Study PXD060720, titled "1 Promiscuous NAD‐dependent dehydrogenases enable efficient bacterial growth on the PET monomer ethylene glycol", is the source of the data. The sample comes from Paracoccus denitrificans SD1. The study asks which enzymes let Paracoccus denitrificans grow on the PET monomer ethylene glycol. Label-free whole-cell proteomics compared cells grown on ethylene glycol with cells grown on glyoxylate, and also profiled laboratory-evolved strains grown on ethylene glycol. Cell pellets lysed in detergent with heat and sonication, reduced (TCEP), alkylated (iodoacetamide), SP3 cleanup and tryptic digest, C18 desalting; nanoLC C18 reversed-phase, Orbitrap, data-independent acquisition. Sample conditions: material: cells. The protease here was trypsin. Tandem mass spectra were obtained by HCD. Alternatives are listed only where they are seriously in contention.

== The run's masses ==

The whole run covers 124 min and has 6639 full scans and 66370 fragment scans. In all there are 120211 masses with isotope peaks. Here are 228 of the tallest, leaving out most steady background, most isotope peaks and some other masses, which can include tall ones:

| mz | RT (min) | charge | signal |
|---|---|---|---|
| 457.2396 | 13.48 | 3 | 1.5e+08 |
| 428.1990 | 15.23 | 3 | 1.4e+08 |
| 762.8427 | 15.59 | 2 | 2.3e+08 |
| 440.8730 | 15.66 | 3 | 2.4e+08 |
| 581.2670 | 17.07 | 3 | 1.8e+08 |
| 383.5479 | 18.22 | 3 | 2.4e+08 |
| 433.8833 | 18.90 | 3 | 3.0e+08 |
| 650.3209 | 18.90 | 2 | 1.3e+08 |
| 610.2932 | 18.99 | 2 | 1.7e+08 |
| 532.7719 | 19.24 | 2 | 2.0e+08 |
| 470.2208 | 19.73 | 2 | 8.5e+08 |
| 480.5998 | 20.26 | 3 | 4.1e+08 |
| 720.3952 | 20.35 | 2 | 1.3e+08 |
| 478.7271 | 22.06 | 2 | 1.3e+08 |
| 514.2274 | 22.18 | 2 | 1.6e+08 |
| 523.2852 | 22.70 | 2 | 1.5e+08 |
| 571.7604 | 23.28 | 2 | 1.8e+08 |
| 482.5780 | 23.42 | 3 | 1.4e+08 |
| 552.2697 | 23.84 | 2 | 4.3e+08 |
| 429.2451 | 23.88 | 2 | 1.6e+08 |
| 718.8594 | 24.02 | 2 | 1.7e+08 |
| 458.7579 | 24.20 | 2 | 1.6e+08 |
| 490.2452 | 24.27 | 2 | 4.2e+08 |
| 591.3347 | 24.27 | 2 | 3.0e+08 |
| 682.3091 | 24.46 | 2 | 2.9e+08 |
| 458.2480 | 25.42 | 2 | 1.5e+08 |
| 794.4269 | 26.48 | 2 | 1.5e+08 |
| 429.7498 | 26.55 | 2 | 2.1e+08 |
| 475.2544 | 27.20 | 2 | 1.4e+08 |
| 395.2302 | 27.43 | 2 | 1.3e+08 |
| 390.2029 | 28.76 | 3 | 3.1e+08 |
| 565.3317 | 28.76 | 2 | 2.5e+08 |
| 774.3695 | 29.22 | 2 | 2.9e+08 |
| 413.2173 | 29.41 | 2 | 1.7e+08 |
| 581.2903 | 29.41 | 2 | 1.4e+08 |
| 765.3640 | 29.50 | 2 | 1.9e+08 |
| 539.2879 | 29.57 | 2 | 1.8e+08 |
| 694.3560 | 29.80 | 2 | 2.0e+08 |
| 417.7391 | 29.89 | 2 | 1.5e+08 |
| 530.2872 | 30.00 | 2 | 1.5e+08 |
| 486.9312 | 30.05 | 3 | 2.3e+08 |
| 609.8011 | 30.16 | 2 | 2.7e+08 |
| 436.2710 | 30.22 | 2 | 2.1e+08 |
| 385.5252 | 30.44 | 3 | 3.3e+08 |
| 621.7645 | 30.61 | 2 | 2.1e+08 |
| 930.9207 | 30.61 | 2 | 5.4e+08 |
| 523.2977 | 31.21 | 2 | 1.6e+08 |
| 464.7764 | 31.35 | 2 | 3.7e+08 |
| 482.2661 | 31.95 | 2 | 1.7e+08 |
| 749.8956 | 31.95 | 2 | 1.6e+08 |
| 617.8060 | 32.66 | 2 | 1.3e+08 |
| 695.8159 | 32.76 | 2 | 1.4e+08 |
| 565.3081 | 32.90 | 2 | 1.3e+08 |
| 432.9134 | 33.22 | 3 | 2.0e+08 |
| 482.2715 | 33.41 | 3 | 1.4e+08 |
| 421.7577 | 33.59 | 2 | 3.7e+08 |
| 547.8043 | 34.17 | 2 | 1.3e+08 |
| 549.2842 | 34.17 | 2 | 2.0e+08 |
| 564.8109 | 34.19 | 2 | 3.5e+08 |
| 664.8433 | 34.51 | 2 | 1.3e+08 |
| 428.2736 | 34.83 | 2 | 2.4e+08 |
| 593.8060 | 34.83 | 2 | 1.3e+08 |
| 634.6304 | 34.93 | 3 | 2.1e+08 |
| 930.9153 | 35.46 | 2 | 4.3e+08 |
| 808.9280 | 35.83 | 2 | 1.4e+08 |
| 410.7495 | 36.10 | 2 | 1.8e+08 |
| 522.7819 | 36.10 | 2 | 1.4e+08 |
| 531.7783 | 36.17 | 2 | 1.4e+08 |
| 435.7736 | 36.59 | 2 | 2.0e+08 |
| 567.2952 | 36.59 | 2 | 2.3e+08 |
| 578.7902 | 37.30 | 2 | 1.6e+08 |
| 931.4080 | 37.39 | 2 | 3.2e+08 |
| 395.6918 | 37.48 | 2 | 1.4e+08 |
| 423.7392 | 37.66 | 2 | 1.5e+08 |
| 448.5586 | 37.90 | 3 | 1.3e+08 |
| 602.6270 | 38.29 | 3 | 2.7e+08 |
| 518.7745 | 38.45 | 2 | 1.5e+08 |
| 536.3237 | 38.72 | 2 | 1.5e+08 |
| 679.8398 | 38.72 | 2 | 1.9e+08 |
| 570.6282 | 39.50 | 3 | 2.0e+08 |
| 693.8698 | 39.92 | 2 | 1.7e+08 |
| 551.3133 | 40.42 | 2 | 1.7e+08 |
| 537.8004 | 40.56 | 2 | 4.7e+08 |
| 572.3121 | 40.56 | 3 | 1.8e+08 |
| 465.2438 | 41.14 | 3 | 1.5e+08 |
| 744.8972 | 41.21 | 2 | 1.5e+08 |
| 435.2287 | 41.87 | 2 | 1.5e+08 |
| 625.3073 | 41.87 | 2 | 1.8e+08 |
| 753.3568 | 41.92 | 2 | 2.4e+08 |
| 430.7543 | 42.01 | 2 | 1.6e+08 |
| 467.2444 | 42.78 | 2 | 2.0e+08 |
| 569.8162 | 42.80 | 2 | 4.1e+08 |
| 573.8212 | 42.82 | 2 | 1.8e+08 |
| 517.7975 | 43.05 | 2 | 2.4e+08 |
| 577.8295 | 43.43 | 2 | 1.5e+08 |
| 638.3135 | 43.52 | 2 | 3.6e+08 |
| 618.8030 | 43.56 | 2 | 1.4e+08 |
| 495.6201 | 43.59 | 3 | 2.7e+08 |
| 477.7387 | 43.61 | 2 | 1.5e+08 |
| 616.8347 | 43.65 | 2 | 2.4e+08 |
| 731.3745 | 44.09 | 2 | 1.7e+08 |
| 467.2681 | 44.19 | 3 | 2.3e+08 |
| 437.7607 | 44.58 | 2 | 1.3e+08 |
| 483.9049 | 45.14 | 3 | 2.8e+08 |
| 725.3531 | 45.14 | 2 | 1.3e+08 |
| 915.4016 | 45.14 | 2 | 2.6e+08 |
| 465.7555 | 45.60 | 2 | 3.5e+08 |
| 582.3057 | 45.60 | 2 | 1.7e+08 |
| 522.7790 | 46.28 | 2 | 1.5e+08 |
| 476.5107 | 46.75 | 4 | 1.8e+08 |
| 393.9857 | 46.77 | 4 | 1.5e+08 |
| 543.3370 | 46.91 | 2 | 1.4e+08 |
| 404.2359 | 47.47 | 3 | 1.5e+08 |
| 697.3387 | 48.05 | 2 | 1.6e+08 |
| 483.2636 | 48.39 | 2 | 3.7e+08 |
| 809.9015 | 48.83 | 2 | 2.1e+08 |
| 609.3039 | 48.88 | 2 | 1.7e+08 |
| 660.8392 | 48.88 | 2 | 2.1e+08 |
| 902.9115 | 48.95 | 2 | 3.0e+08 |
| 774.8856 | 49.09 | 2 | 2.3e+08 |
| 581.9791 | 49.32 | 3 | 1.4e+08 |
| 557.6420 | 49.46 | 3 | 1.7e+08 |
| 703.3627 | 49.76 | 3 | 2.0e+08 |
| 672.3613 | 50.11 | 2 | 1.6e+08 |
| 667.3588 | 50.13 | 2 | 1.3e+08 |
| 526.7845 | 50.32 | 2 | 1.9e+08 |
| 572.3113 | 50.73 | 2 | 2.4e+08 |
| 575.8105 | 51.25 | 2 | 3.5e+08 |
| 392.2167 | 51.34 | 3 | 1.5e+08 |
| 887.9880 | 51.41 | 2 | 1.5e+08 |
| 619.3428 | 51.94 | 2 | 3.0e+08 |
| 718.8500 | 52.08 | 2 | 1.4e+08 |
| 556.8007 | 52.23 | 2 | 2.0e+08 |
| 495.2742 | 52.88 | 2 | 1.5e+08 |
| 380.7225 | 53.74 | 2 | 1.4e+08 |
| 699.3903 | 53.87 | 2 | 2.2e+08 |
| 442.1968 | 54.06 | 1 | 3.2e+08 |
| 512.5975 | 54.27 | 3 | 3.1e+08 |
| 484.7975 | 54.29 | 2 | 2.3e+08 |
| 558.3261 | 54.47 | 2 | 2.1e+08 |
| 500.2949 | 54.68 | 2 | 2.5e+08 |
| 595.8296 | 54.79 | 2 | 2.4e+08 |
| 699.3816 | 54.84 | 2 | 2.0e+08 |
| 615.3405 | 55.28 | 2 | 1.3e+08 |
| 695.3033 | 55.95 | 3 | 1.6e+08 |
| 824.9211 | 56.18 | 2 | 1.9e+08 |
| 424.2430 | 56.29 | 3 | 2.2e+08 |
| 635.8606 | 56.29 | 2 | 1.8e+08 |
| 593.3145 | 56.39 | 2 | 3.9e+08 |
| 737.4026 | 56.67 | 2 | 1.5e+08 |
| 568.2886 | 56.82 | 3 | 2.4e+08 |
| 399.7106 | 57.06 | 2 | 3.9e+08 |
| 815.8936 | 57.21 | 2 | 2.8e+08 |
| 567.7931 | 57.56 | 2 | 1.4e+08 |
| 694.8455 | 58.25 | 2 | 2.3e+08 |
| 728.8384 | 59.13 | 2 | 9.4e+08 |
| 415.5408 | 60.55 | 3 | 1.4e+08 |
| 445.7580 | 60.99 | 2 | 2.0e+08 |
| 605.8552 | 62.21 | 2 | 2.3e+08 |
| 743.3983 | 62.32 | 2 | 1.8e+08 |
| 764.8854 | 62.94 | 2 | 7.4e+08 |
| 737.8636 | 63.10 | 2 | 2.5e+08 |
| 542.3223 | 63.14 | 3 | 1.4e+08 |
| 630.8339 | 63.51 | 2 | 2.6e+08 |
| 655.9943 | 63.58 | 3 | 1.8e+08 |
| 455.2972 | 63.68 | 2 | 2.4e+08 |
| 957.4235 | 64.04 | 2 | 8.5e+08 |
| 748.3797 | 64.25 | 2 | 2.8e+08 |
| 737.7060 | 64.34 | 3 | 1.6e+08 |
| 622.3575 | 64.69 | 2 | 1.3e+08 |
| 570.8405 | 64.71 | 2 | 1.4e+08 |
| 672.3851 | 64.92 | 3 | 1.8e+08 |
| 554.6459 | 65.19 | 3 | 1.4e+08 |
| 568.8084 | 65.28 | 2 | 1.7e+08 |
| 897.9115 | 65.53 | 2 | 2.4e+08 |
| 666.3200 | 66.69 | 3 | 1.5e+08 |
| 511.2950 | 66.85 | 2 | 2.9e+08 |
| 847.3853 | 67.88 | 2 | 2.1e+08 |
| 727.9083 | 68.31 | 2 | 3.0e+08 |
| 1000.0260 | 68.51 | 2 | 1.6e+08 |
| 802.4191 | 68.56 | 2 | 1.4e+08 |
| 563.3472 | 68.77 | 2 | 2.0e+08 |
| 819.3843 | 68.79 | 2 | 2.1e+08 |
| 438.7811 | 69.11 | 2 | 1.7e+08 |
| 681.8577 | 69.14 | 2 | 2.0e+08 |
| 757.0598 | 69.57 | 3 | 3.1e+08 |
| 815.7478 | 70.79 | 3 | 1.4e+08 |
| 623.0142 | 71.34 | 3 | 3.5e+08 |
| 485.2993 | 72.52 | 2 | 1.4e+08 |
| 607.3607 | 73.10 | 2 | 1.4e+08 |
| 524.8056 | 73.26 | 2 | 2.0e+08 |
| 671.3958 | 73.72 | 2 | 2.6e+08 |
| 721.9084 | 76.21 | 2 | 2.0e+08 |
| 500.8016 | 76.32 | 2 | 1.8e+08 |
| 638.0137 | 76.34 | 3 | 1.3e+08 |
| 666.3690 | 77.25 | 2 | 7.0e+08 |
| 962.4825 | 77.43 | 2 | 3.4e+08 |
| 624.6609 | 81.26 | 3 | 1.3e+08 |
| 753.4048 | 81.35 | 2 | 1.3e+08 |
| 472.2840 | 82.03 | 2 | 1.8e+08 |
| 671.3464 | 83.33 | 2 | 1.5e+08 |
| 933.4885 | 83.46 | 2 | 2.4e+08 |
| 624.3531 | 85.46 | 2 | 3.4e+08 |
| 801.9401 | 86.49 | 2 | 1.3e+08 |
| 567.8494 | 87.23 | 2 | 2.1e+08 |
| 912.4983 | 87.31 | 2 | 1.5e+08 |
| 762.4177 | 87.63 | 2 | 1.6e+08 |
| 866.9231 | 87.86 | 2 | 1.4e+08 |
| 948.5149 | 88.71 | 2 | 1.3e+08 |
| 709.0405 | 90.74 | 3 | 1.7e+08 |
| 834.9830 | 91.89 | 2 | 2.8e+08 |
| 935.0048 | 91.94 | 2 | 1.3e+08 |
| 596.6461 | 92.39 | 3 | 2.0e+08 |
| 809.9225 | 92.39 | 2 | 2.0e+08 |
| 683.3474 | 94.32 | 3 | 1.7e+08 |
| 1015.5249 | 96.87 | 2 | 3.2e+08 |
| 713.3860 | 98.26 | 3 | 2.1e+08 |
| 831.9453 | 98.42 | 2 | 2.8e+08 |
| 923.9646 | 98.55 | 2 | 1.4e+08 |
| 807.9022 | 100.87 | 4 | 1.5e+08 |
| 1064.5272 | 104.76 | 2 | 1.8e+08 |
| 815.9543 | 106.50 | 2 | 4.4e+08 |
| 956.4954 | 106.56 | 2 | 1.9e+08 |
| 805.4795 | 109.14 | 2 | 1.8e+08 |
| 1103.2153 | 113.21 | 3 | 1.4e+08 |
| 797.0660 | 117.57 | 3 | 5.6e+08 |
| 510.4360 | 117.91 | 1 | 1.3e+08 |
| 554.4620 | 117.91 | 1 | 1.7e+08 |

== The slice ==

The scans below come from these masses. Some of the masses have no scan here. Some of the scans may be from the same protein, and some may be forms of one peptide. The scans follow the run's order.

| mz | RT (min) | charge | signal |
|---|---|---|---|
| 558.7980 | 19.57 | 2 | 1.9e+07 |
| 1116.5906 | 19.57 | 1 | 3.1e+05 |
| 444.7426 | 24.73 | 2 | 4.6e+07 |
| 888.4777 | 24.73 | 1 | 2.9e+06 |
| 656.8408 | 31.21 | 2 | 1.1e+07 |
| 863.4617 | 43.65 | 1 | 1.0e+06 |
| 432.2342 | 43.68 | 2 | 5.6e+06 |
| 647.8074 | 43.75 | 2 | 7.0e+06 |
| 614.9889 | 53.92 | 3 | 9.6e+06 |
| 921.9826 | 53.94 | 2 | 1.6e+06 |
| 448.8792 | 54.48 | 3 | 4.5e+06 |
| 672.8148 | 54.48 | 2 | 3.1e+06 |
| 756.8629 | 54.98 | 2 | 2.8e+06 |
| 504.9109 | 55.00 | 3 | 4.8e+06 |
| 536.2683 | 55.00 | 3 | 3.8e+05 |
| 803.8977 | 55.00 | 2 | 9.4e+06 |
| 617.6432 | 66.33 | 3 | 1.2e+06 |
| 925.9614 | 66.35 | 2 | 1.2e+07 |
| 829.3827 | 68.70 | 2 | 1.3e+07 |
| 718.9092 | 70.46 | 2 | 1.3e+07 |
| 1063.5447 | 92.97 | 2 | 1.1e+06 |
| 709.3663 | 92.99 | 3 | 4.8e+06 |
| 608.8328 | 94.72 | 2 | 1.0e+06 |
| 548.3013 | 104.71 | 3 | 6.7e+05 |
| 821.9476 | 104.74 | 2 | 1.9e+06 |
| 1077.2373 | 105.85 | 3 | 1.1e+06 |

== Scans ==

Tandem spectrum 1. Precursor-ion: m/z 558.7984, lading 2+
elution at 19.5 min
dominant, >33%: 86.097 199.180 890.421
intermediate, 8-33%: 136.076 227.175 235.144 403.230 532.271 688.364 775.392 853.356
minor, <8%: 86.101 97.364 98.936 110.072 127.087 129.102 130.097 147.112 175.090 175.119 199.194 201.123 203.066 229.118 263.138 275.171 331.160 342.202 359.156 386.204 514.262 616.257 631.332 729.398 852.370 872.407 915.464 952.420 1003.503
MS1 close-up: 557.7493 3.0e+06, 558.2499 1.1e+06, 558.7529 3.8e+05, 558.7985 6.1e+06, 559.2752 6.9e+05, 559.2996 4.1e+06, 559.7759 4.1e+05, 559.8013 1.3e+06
Identified fragments: 147.11 (y1 +K), 275.17 (y3 +GA), 403.23 (y4 +Q), 532.27 (y5 +E), 688.36 (y7 +GV), 775.39 (y8 +S), 890.42 (y9 +D), 1003.50 (y10 +I), 227.18 (b2 +LI), 342.20 (b3 +D), 129.10 (y1-H2O), 201.12 (y2-NH3), 386.20 (y4-NH3), 514.26 (y5-H2O), 872.41 (y9-H2O), 199.18 (a2), 203.07 (internal DS), 229.12 (internal ID), 359.16 (internal DSGV), 86.10 (immonium L/I)
Interpretation: LIDSGVEQGAK (prob. 99%)

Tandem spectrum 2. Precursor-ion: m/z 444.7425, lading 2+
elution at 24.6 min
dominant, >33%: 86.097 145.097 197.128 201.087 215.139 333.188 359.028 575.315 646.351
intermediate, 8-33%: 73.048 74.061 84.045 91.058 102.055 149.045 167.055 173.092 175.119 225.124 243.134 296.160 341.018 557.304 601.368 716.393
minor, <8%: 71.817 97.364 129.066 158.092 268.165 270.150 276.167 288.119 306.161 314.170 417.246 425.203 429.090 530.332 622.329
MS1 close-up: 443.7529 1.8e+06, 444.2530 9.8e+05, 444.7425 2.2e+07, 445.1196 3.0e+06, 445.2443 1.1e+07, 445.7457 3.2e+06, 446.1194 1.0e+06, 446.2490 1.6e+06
Identified fragments: 175.12 (y1 +R), 417.25 (y3 +IE), 530.33 (y4 +L), 601.37 (y5 +A), 716.39 (y6 +D), 173.09 (b2 +TA), 288.12 (b3 +D), 158.09 (y1-NH3), 74.06 (a1), 145.10 (a2), 84.05 (immonium E-H2O), 86.10 (immonium L/I), 102.06 (immonium E)
Interpretation: TADALIER (prob. 95%)
Probable co-eluting peptide: EIAELGTR, 2+, precursor 444.74. Ions: 243.13 (b2), 276.17 (y2), 314.17 (b3), 333.19 (y3), 575.32 (y5), 646.35 (y6)

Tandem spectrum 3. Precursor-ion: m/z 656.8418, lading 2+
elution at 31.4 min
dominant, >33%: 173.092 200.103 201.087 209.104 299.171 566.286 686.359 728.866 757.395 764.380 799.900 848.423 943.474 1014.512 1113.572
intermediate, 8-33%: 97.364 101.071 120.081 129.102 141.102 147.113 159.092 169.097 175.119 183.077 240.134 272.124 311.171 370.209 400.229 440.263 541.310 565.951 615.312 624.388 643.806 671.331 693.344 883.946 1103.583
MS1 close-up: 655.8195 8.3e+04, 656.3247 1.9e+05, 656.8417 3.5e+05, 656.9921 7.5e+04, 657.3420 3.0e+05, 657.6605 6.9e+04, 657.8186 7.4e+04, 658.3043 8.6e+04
Identified fragments: 175.12 (y1 +R), 400.23 (y3 +PQ), 686.36 (y6 +ATN), 757.40 (y7 +A), 943.47 (y8 +W), 1014.51 (y9 +A), 1113.57 (y10 +V), 200.10 (b2 +AQ), 299.17 (b3 +V), 370.21 (b4 +A), 183.08 (b2-NH3), 173.09 (internal AT), 101.07 (immonium Q), 159.09 (immonium W)
Interpretation: AQVAWAATNPQR (prob. 99%)

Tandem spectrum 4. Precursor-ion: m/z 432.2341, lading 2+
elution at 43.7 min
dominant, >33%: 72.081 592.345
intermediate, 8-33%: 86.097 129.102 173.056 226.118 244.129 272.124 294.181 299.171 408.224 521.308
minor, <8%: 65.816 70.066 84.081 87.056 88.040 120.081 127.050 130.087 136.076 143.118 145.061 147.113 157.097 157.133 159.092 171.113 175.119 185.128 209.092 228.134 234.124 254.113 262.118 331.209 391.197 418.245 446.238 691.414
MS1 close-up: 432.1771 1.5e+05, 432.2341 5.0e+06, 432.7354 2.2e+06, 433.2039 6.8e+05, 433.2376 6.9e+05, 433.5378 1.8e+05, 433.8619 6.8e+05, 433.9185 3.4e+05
Identified fragments: 147.11 (y1 +K), 294.18 (y2 +F), 408.22 (y3 +N), 521.31 (y4 +L), 592.35 (y5 +A), 691.41 (y6 +V), 173.06 (b2 +DG), 272.12 (b3 +V), 129.10 (y1-H2O), 130.09 (y1-NH3), 391.20 (y3-NH3), 254.11 (b3-H2O), 88.04 (a1), 145.06 (a2), 244.13 (a3), 143.12 (internal VA-CO), 157.10 (internal GV), 157.13 (internal AL-CO), 171.11 (internal VA), 185.13 (internal AL), 228.13 (internal LN), 234.12 (internal NF-CO), 262.12 (internal NF), 299.17 (internal ALN), 446.24 (internal ALNF), 72.08 (immonium V), 84.08 (immonium K-NH3), 86.10 (immonium L/I), 87.06 (immonium N), 120.08 (immonium F)
Interpretation: DGVALNFK (prob. 99%)

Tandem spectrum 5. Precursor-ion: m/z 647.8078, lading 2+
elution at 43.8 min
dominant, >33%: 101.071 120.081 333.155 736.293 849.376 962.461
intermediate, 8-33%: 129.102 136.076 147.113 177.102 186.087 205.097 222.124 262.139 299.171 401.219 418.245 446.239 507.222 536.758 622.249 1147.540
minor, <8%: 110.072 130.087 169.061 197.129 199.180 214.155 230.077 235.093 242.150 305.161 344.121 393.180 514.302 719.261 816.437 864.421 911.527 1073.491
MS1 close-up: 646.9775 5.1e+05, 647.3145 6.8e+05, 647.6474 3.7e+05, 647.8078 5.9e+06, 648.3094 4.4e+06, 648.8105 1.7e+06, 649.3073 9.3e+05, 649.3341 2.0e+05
Identified fragments: 147.11 (y1 +K), 262.14 (y2 +D), 393.18 (y3 +M), 507.22 (y4 +N), 622.25 (y5 +D), 736.29 (y6 +N), 849.38 (y7 +I), 962.46 (y8 +L), 1147.54 (y10 +GQ), 205.10 (b2 +FG), 333.16 (b3 +Q), 446.24 (b4 +L), 129.10 (y1-H2O), 130.09 (y1-NH3), 719.26 (y6-NH3), 1073.49 (y9-NH3), 536.76 (y9-H2O^2), 177.10 (a2), 305.16 (a3), 418.25 (a4), 186.09 (internal GQ), 214.16 (internal QL-CO), 230.08 (internal ND), 242.15 (internal QL), 299.17 (internal GQL), 344.12 (internal NDN), 101.07 (immonium Q), 120.08 (immonium F)
Interpretation: FGQLINDNMDK (prob. 99%)

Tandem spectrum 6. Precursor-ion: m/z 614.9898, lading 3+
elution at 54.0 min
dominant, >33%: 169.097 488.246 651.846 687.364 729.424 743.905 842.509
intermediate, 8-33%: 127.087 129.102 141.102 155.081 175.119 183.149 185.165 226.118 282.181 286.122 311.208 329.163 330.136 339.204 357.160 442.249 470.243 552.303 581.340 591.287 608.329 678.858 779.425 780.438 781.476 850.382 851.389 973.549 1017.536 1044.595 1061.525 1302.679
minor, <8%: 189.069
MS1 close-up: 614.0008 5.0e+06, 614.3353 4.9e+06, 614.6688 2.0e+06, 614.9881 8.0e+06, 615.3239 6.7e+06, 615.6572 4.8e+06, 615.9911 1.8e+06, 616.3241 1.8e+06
Identified fragments: 175.12 (y1 +R), 488.25 (y4 +PSE), 729.42 (y6 +LK), 842.51 (y7 +I), 973.55 (y8 +M), 1044.60 (y9 +A), 608.33 (y11^2 +GN), 1302.68 (y12 +S), 651.85 (y12^2), 687.36 (y13^2 +A), 743.91 (y14^2 +L), 779.43 (y15^2 +A), 552.30 (y16^3 +P), 189.07 (b2 +MG), 286.12 (b3 +P), 357.16 (b4 +A), 470.24 (b5 +L), 329.16 (a4), 442.25 (a5), 127.09 (internal GP-CO), 141.10 (internal PA-CO), 155.08 (internal GP), 169.10 (internal PA), 226.12 (internal GPA), 282.18 (internal PAL), 339.20 (internal GPAL)
Interpretation: MGPALASGNAMILKPSER (prob. 99%)

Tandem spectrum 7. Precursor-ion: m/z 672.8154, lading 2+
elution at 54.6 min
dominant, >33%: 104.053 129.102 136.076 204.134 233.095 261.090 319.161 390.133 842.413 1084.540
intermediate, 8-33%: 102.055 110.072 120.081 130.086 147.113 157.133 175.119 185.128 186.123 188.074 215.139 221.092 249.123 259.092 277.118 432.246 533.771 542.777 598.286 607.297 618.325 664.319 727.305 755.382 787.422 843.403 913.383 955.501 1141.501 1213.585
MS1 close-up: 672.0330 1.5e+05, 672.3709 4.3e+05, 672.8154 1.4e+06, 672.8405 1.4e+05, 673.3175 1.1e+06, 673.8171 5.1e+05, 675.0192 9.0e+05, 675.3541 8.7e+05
Identified fragments: 147.11 (y1 +K), 204.13 (y2 +G), 319.16 (y3 +D), 432.25 (y4 +I), 618.33 (y5 +W), 755.38 (y6 +H), 842.41 (y7 +S), 955.50 (y8 +L), 1084.54 (y9 +E), 542.78 (y9^2), 1213.59 (y10 +E), 607.30 (y10^2), 261.09 (b2 +ME), 390.13 (b3 +E), 727.31 (b6 +LSH), 913.38 (b7 +W), 1141.50 (b9 +ID), 129.10 (y1-H2O), 130.09 (y1-NH3), 186.12 (y2-H2O), 533.77 (y9-H2O^2), 598.29 (y10-H2O^2), 233.10 (a2), 259.09 (internal EE), 102.06 (immonium E), 104.05 (immonium M), 110.07 (immonium H)
Interpretation: MEELSHWIDGK (prob. 99%)

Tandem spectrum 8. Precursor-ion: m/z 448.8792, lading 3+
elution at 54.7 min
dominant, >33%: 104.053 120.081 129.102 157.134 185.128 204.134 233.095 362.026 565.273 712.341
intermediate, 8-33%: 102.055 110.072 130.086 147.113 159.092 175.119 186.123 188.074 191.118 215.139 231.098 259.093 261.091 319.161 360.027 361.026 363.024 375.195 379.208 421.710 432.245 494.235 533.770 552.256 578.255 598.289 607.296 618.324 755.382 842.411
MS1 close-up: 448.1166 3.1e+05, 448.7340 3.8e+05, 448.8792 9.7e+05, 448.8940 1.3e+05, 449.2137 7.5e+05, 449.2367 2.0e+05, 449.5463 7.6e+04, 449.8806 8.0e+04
Same neutral mass as scan 7, in a different charge state and at about the same time. Recurring here: that scan's y1, y2, y3, y4, y5, y6, y7 and y10^2.
Identified fragments: 147.11 (y1 +K), 204.13 (y2 +G), 319.16 (y3 +D), 432.25 (y4 +I), 618.32 (y5 +W), 755.38 (y6 +H), 842.41 (y7 +S), 421.71 (y7^2), 607.30 (y10^2 +EEL), 261.09 (b2 +ME), 129.10 (y1-H2O), 130.09 (y1-NH3), 186.12 (y2-H2O), 533.77 (y9-H2O^2), 598.29 (y10-H2O^2), 233.10 (a2), 231.10 (internal EE-CO), 259.09 (internal EE), 552.26 (internal HWID), 102.06 (immonium E), 104.05 (immonium M), 110.07 (immonium H), 159.09 (immonium W)
Interpretation: MEELSHWIDGK (prob. 99%)
Probable co-eluting peptide: ALFADGFR, 2+, precursor 448.73. Ions: 175.12 (y1), 185.13 (b2), 379.21 (y3), 494.24 (y4), 565.27 (y5), 712.34 (y6)

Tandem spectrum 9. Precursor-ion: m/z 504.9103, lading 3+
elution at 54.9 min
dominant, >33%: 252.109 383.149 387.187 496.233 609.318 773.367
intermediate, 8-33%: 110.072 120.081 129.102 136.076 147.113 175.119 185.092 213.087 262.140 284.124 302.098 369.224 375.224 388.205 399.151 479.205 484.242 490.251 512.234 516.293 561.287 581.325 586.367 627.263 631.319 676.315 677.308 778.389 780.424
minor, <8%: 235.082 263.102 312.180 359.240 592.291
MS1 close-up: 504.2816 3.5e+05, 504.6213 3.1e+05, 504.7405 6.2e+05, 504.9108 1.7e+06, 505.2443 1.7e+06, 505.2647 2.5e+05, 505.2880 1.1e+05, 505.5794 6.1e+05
Identified fragments: 147.11 (y1 +K), 262.14 (y2 +D), 375.22 (y3 +L), 490.25 (y4 +D), 561.29 (y5 +A), 676.32 (y6 +D), 773.37 (y7 +P), 387.19 (y7^2), 252.11 (b2 +NH), 383.15 (b3 +M), 496.23 (b4 +L), 609.32 (b5 +I), 129.10 (y1-H2O), 235.08 (b2-NH3), 479.21 (b4-NH3), 592.29 (b5-NH3), 581.33 (a5), 185.09 (internal PD-CO), 213.09 (internal PD), 284.12 (internal PDA), 302.10 (internal DAD), 399.15 (internal PDAD), 512.23 (internal PDADL), 627.26 (internal PDADLD), 110.07 (immonium H)
Interpretation: NHMLIMPDADLDK (prob. 99%)

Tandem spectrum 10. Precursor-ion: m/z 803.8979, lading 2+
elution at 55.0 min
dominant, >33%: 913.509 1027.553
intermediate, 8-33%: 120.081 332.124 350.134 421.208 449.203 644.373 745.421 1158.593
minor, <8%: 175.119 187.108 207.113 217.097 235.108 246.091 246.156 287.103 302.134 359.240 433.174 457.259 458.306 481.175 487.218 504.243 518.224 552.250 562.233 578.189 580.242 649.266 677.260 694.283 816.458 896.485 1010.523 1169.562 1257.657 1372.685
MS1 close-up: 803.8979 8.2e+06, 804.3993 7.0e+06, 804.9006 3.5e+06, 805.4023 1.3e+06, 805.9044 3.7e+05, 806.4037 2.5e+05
Identified fragments: 175.12 (y1 +R), 246.16 (y2 +A), 359.24 (y3 +I), 458.31 (y4 +V), 644.37 (y6 +GE), 745.42 (y7 +T), 816.46 (y8 +A), 913.51 (y9 +P), 457.26 (y9^2), 1027.55 (y10 +N), 1158.59 (y11 +M), 1257.66 (y12 +V), 1372.69 (y13 +D), 235.11 (b2 +FS), 350.13 (b3 +D), 449.20 (b4 +V), 580.24 (b5 +M), 694.28 (b6 +N), 896.49 (y9-NH3), 1010.52 (y10-NH3), 217.10 (b2-H2O), 332.12 (b3-H2O), 562.23 (b5-H2O), 677.26 (b6-NH3), 207.11 (a2), 421.21 (a4), 552.25 (a5), 246.09 (internal MN), 302.13 (internal SDV), 433.17 (internal SDVM), 120.08 (immonium F)
Interpretation: FSDVMNPATGEVIAR (prob. 99%)

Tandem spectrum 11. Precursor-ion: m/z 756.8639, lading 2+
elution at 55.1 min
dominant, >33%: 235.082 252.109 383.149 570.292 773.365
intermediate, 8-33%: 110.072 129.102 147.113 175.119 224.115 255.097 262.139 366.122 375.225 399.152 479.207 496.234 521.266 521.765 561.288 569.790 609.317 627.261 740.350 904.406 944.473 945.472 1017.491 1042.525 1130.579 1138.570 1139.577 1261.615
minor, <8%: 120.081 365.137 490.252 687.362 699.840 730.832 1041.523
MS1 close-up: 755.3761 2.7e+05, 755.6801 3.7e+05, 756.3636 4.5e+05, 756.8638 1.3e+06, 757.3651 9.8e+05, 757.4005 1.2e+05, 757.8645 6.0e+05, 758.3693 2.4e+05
Same neutral mass as scan 9, at another charge and at about the same time. The peaks in common include that scan's b4, b5, y1, y2, y3, y4, y5 and y7.
Identified fragments: 147.11 (y1 +K), 262.14 (y2 +D), 375.23 (y3 +L), 490.25 (y4 +D), 561.29 (y5 +A), 773.37 (y7 +PD), 904.41 (y8 +M), 1017.49 (y9 +I), 1130.58 (y10 +L), 1261.62 (y11 +M), 699.84 (y12^2 +H), 252.11 (b2 +NH), 383.15 (b3 +M), 496.23 (b4 +L), 609.32 (b5 +I), 129.10 (y1-H2O), 235.08 (b2-NH3), 365.14 (b3-H2O), 366.12 (b3-NH3), 479.21 (b4-NH3), 224.12 (a2), 399.15 (internal PDAD), 627.26 (internal PDADLD), 110.07 (immonium H)
Interpretation: NHMLIMPDADLDK (prob. 99%)

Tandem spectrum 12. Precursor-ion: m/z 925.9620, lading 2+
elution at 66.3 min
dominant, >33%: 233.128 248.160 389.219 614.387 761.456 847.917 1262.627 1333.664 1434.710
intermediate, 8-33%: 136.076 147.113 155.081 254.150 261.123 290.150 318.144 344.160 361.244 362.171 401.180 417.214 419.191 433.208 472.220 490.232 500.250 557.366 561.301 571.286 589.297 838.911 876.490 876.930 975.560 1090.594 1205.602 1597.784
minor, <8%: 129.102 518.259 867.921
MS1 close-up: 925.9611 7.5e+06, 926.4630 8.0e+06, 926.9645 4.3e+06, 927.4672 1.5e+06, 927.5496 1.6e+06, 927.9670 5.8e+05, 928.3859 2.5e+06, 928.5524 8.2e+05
Identified fragments: 147.11 (y1 +K), 248.16 (y2 +T), 361.24 (y3 +I), 557.37 (y5 +PV), 614.39 (y6 +G), 761.46 (y7 +F), 876.49 (y8 +D), 1205.60 (y11 +DDV), 1262.63 (y12 +G), 1333.66 (y13 +A), 1434.71 (y14 +T), 1597.78 (y15 +Y), 847.92 (y16^2 +P), 254.15 (b3 +VGP), 417.21 (b4 +Y), 518.26 (b5 +T), 589.30 (b6 +A), 838.91 (y16-H2O^2), 867.92 (y17-NH3^2), 500.25 (b5-H2O), 571.29 (b6-H2O), 129.10 (a2), 389.22 (a4), 561.30 (a6), 155.08 (internal GP), 233.13 (internal PY-CO), 261.12 (internal PY), 318.14 (internal GPY), 344.16 (internal PYT-H2O), 362.17 (internal PYT), 419.19 (internal GPYT), 433.21 (internal PYTA), 490.23 (internal PYTAG), 136.08 (immonium Y)
Interpretation: VGPYTAGDDVDFGPVITK (prob. 99%)

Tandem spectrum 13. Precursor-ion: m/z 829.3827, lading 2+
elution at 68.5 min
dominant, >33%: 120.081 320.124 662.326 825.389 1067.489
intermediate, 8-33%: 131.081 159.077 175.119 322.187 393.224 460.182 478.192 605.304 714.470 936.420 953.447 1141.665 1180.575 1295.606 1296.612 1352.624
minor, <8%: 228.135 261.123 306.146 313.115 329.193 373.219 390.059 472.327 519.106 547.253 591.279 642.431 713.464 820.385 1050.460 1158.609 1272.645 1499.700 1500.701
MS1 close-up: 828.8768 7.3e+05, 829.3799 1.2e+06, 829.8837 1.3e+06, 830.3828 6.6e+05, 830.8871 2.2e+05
Identified fragments: 175.12 (y1 +R), 322.19 (y2 +F), 393.22 (y3 +A), 605.30 (y5 +PD), 662.33 (y6 +G), 825.39 (y7 +Y), 953.45 (y8 +Q), 1067.49 (y9 +N), 1180.58 (y10 +L), 1295.61 (y11 +D), 1352.62 (y12 +G), 1499.70 (y13 +F), 159.08 (b2 +SA), 306.15 (b3 +F), 478.19 (b5 +GD), 591.28 (b6 +L), 936.42 (y8-NH3), 1050.46 (y9-NH3), 460.18 (b5-H2O), 131.08 (a2), 820.39 (p-H2O^2), 228.14 (internal LN), 320.12 (internal FGD), 120.08 (immonium F), 1296.61 (y11+i), 1500.70 (y13+i)
Interpretation: SAFGDLNQYGPDAFR (prob. 99%)

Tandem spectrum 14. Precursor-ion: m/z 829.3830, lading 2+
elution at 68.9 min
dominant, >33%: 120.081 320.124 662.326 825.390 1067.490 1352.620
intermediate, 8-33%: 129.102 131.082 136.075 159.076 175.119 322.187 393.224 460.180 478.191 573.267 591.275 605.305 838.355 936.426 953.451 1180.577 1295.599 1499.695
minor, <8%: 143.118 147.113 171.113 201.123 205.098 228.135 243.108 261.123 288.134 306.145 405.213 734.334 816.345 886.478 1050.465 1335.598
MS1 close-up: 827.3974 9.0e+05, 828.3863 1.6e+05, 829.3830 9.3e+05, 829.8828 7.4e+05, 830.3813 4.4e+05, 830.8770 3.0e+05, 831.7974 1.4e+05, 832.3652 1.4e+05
The same precursor as scan 13 and at about the same time. Shared peaks include scan 13's y6, y7, y8, y9, y10, y11, y12 and y13.
Identified fragments: 175.12 (y1 +R), 322.19 (y2 +F), 393.22 (y3 +A), 605.31 (y5 +PD), 662.33 (y6 +G), 825.39 (y7 +Y), 953.45 (y8 +Q), 1067.49 (y9 +N), 1180.58 (y10 +L), 1295.60 (y11 +D), 1352.62 (y12 +G), 1499.70 (y13 +F), 159.08 (b2 +SA), 306.15 (b3 +F), 478.19 (b5 +GD), 591.28 (b6 +L), 936.43 (y8-NH3), 1050.47 (y9-NH3), 1335.60 (y12-NH3), 288.13 (b3-H2O), 460.18 (b5-H2O), 573.27 (b6-H2O), 816.35 (b8-NH3), 131.08 (a2), 205.10 (internal FG), 228.14 (internal LN), 243.11 (internal NQ), 320.12 (internal FGD), 120.08 (immonium F), 136.08 (immonium Y)
Interpretation: SAFGDLNQYGPDAFR (prob. 99%)

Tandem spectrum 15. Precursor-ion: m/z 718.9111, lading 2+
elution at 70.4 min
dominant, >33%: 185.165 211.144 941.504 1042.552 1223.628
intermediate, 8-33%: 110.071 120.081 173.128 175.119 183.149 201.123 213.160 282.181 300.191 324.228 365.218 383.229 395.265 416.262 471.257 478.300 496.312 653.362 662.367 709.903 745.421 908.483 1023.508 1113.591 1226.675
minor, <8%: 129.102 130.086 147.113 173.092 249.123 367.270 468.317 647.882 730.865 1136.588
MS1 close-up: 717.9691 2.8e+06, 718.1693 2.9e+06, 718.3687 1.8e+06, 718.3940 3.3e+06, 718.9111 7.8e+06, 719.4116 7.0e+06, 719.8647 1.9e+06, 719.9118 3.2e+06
Identified fragments: 175.12 (y1 +R), 416.26 (y4 +AAV), 941.50 (y9), 471.26 (y9^2), 1042.55 (y10 +T), 1113.59 (y11 +A), 1226.68 (y12 +L), 662.37 (y13^2 +P), 211.14 (b2 +LP), 324.23 (b3 +L), 395.27 (b4 +A), 496.31 (b5 +T), 653.36 (y13-H2O^2), 478.30 (b5-H2O), 183.15 (a2), 367.27 (a4), 468.32 (a5), 709.90 (p-H2O^2), 173.09 (internal AT), 282.18 (internal PLA), 383.23 (internal PLAT)
Interpretation: LPLATPAELDAAVR (prob. 99%)

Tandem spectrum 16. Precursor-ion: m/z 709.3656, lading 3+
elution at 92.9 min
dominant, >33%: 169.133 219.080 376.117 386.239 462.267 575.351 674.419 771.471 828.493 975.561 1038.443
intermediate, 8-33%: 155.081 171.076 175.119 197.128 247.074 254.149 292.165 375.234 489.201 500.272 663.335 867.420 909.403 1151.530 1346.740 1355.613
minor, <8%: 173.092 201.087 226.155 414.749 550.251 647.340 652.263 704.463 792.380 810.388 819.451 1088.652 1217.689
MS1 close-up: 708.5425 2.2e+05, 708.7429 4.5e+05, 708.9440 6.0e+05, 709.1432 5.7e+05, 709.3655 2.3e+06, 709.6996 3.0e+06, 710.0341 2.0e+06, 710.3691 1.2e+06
Identified fragments: 175.12 (y1 +R), 375.23 (y3 +TV), 462.27 (y4 +S), 575.35 (y5 +L), 674.42 (y6 +V), 771.47 (y7 +P), 386.24 (y7^2), 828.49 (y8 +G), 414.75 (y8^2), 975.56 (y9 +F), 1088.65 (y10 +I), 1217.69 (y11 +E), 1346.74 (y12 +E), 819.45 (y14^2 +YK), 247.07 (b2 +DM), 376.12 (b3 +E), 489.20 (b4 +I), 652.26 (b5 +Y), 909.40 (b7 +KE), 1038.44 (b8 +E), 1151.53 (b9 +I), 1355.61 (b11 +FG), 867.42 (b15-H2O^2), 219.08 (a2), 155.08 (internal GP), 169.13 (internal PV-CO), 197.13 (internal PV), 254.15 (internal GPV), 292.17 (internal YK), 500.27 (internal KEEI), 550.25 (internal YKEE)
Interpretation: DMEIYKEEIFGPVLSTVR (prob. 99%)

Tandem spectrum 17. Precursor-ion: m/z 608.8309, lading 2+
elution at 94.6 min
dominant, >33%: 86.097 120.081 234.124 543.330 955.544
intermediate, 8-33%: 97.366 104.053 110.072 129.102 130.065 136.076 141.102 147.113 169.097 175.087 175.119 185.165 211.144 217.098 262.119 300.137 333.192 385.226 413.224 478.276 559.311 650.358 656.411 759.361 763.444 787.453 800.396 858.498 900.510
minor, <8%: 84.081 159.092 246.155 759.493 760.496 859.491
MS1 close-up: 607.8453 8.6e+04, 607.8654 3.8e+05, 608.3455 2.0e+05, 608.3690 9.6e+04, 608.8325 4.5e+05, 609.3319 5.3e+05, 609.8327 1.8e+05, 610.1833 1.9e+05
Identified fragments: 147.11 (y1 +K), 333.19 (y2 +W), 543.33 (y4 +PL), 656.41 (y5 +I), 787.45 (y6 +M), 858.50 (y7 +A), 955.54 (y8 +P), 478.28 (y8^2), 262.12 (b2 +NF), 129.10 (y1-H2O), 234.12 (a2), 141.10 (internal PA-CO), 169.10 (internal PA), 211.14 (internal IP), 300.14 (internal PAM), 413.22 (internal PAMI), 84.08 (immonium K-NH3), 86.10 (immonium L/I), 104.05 (immonium M), 120.08 (immonium F), 159.09 (immonium W)
Interpretation: NFPAMIPLWK (prob. 99%)

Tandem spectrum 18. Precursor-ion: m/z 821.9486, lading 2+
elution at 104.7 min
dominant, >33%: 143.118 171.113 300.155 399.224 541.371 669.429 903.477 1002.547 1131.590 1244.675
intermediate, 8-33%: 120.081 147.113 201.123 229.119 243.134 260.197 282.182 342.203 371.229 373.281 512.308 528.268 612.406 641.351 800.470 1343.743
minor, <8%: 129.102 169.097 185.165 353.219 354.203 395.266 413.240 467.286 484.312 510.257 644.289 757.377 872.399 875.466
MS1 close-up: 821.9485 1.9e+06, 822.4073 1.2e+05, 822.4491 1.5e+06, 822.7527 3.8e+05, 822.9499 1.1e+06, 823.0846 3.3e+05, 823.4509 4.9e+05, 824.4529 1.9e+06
Identified fragments: 147.11 (y1 +K), 260.20 (y2 +L), 373.28 (y3 +L), 541.37 (y5 +PA), 612.41 (y6 +A), 669.43 (y7 +G), 800.47 (y8 +M), 903.48 (y9 +C), 1002.55 (y10 +V), 1131.59 (y11 +E), 1244.68 (y12 +I), 1343.74 (y13 +V), 171.11 (b2 +GL), 300.16 (b3 +E), 399.22 (b4 +V), 512.31 (b5 +I), 641.35 (b6 +E), 129.10 (y1-H2O), 143.12 (a2), 371.23 (a4), 484.31 (a5), 169.10 (internal AP), 201.12 (internal EV-CO), 229.12 (internal EV), 243.13 (internal LE), 282.18 (internal PAL), 342.20 (internal LEV), 353.22 (internal APAL), 395.27 (internal PALL)
Interpretation: GLEVIEVCMGAPALLK (prob. 90%)

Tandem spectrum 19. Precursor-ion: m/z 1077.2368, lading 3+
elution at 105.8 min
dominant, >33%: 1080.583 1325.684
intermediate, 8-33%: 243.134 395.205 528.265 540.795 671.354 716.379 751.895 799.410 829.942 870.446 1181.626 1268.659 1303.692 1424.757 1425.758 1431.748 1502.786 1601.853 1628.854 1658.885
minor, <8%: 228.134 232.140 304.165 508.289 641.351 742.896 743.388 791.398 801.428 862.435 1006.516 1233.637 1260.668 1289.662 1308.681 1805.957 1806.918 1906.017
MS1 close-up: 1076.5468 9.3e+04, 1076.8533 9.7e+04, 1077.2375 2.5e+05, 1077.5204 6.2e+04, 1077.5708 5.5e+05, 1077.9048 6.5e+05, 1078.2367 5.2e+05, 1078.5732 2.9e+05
Identified fragments: 232.14 (y2 +GR), 395.21 (y3 +Y), 508.29 (y4 +I), 671.35 (y5 +Y), 799.41 (y6 +Q), 870.45 (y7 +A), 1080.58 (y9 +PI), 540.80 (y9^2), 1181.63 (y10 +T), 1268.66 (y11 +S), 1325.68 (y12 +G), 1424.76 (y13 +V), 1628.85 (y15 +GF), 243.13 (b2 +EI), 528.27 (b5 +VDA), 641.35 (b6 +I), 1006.52 (b9 +LDH), 1303.69 (b12 +PTV), 1431.75 (b13 +Q), 716.38 (b13^2), 1502.79 (b14 +A), 751.90 (b14^2), 1601.85 (b15 +V), 801.43 (b15^2), 1658.89 (b16 +G), 829.94 (b16^2), 1805.96 (b17 +F), 742.90 (b14-H2O^2), 743.39 (b14-NH3^2), 228.13 (internal VQ), 304.17 (internal VGF), 1425.76 (y13+i)
Interpretation: EIVDAILDHPTVQAVGFVGSTPIAQYIYGR (prob. 98%)

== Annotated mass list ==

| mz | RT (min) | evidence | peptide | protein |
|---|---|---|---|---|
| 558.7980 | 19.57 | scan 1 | LIDSGVEQGAK | methylmalonate-semialdehyde dehydrogenase (CoA acylating) (A1BAJ9) |
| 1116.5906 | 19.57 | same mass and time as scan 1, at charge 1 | LIDSGVEQGAK | methylmalonate-semialdehyde dehydrogenase (CoA acylating) (A1BAJ9) |
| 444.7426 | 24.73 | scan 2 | TADALIER | methylmalonate-semialdehyde dehydrogenase (CoA acylating) (A1BAJ9) |
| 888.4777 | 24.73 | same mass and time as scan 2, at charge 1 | TADALIER | methylmalonate-semialdehyde dehydrogenase (CoA acylating) (A1BAJ9) |
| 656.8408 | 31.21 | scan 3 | AQVAWAATNPQR | methylmalonate-semialdehyde dehydrogenase (CoA acylating) (A1BAJ9) |
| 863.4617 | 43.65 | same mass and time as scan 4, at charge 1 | DGVALNFK | methylmalonate-semialdehyde dehydrogenase (CoA acylating) (A1BAJ9) |
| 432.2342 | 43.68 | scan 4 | DGVALNFK | methylmalonate-semialdehyde dehydrogenase (CoA acylating) (A1BAJ9) |
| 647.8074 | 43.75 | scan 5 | FGQLINDNMDK | methylmalonate-semialdehyde dehydrogenase (CoA acylating) (A1BAJ9) |
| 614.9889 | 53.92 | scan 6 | MGPALASGNAMILKPSER | methylmalonate-semialdehyde dehydrogenase (CoA acylating) (A1BAJ9) |
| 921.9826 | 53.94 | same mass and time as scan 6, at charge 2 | MGPALASGNAMILKPSER | methylmalonate-semialdehyde dehydrogenase (CoA acylating) (A1BAJ9) |
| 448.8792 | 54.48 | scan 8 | MEELSHWIDGK | methylmalonate-semialdehyde dehydrogenase (CoA acylating) (A1BAJ9) |
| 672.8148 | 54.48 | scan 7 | MEELSHWIDGK | methylmalonate-semialdehyde dehydrogenase (CoA acylating) (A1BAJ9) |
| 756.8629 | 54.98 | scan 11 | NHMLIMPDADLDK | methylmalonate-semialdehyde dehydrogenase (CoA acylating) (A1BAJ9) |
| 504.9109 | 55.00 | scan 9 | NHMLIMPDADLDK | methylmalonate-semialdehyde dehydrogenase (CoA acylating) (A1BAJ9) |
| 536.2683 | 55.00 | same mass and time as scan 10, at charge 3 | FSDVMNPATGEVIAR | methylmalonate-semialdehyde dehydrogenase (CoA acylating) (A1BAJ9) |
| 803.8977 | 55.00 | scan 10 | FSDVMNPATGEVIAR | methylmalonate-semialdehyde dehydrogenase (CoA acylating) (A1BAJ9) |
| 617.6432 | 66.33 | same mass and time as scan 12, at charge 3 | VGPYTAGDDVDFGPVITK | methylmalonate-semialdehyde dehydrogenase (CoA acylating) (A1BAJ9) |
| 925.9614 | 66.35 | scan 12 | VGPYTAGDDVDFGPVITK | methylmalonate-semialdehyde dehydrogenase (CoA acylating) (A1BAJ9) |
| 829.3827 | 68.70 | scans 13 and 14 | SAFGDLNQYGPDAFR | methylmalonate-semialdehyde dehydrogenase (CoA acylating) (A1BAJ9) |
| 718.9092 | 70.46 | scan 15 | LPLATPAELDAAVR | methylmalonate-semialdehyde dehydrogenase (CoA acylating) (A1BAJ9) |
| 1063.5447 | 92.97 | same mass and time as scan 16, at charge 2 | DMEIYKEEIFGPVLSTVR | methylmalonate-semialdehyde dehydrogenase (CoA acylating) (A1BAJ9) |
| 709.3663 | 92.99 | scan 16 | DMEIYKEEIFGPVLSTVR | methylmalonate-semialdehyde dehydrogenase (CoA acylating) (A1BAJ9) |
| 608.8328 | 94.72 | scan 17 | NFPAMIPLWK | methylmalonate-semialdehyde dehydrogenase (CoA acylating) (A1BAJ9) |
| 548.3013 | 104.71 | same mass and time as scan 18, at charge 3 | GLEVIEVCMGAPALLK | methylmalonate-semialdehyde dehydrogenase (CoA acylating) (A1BAJ9) |
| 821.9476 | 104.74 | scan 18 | GLEVIEVCMGAPALLK | methylmalonate-semialdehyde dehydrogenase (CoA acylating) (A1BAJ9) |
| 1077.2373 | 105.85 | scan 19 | EIVDAILDHPTVQAVGFVGSTPIAQYIYGR | methylmalonate-semialdehyde dehydrogenase (CoA acylating) (A1BAJ9) |

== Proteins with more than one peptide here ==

- Scans 1, 2, 3, 4, 5, 6, 7, 8, 9, 10, 11, 12, 13, 14, 15, 16, 17, 18 and 19: 16 peptides of methylmalonate-semialdehyde dehydrogenase (CoA acylating) (Pden_4479, A1BAJ9). These scans cover residues 1-11, 20-48, 53-64, 72-82, 105-120, 150-177, 207-236, 252-264, 294-301, 311-328, 337-347, 377-394, 457-471 and 489-496 of its 499 residues.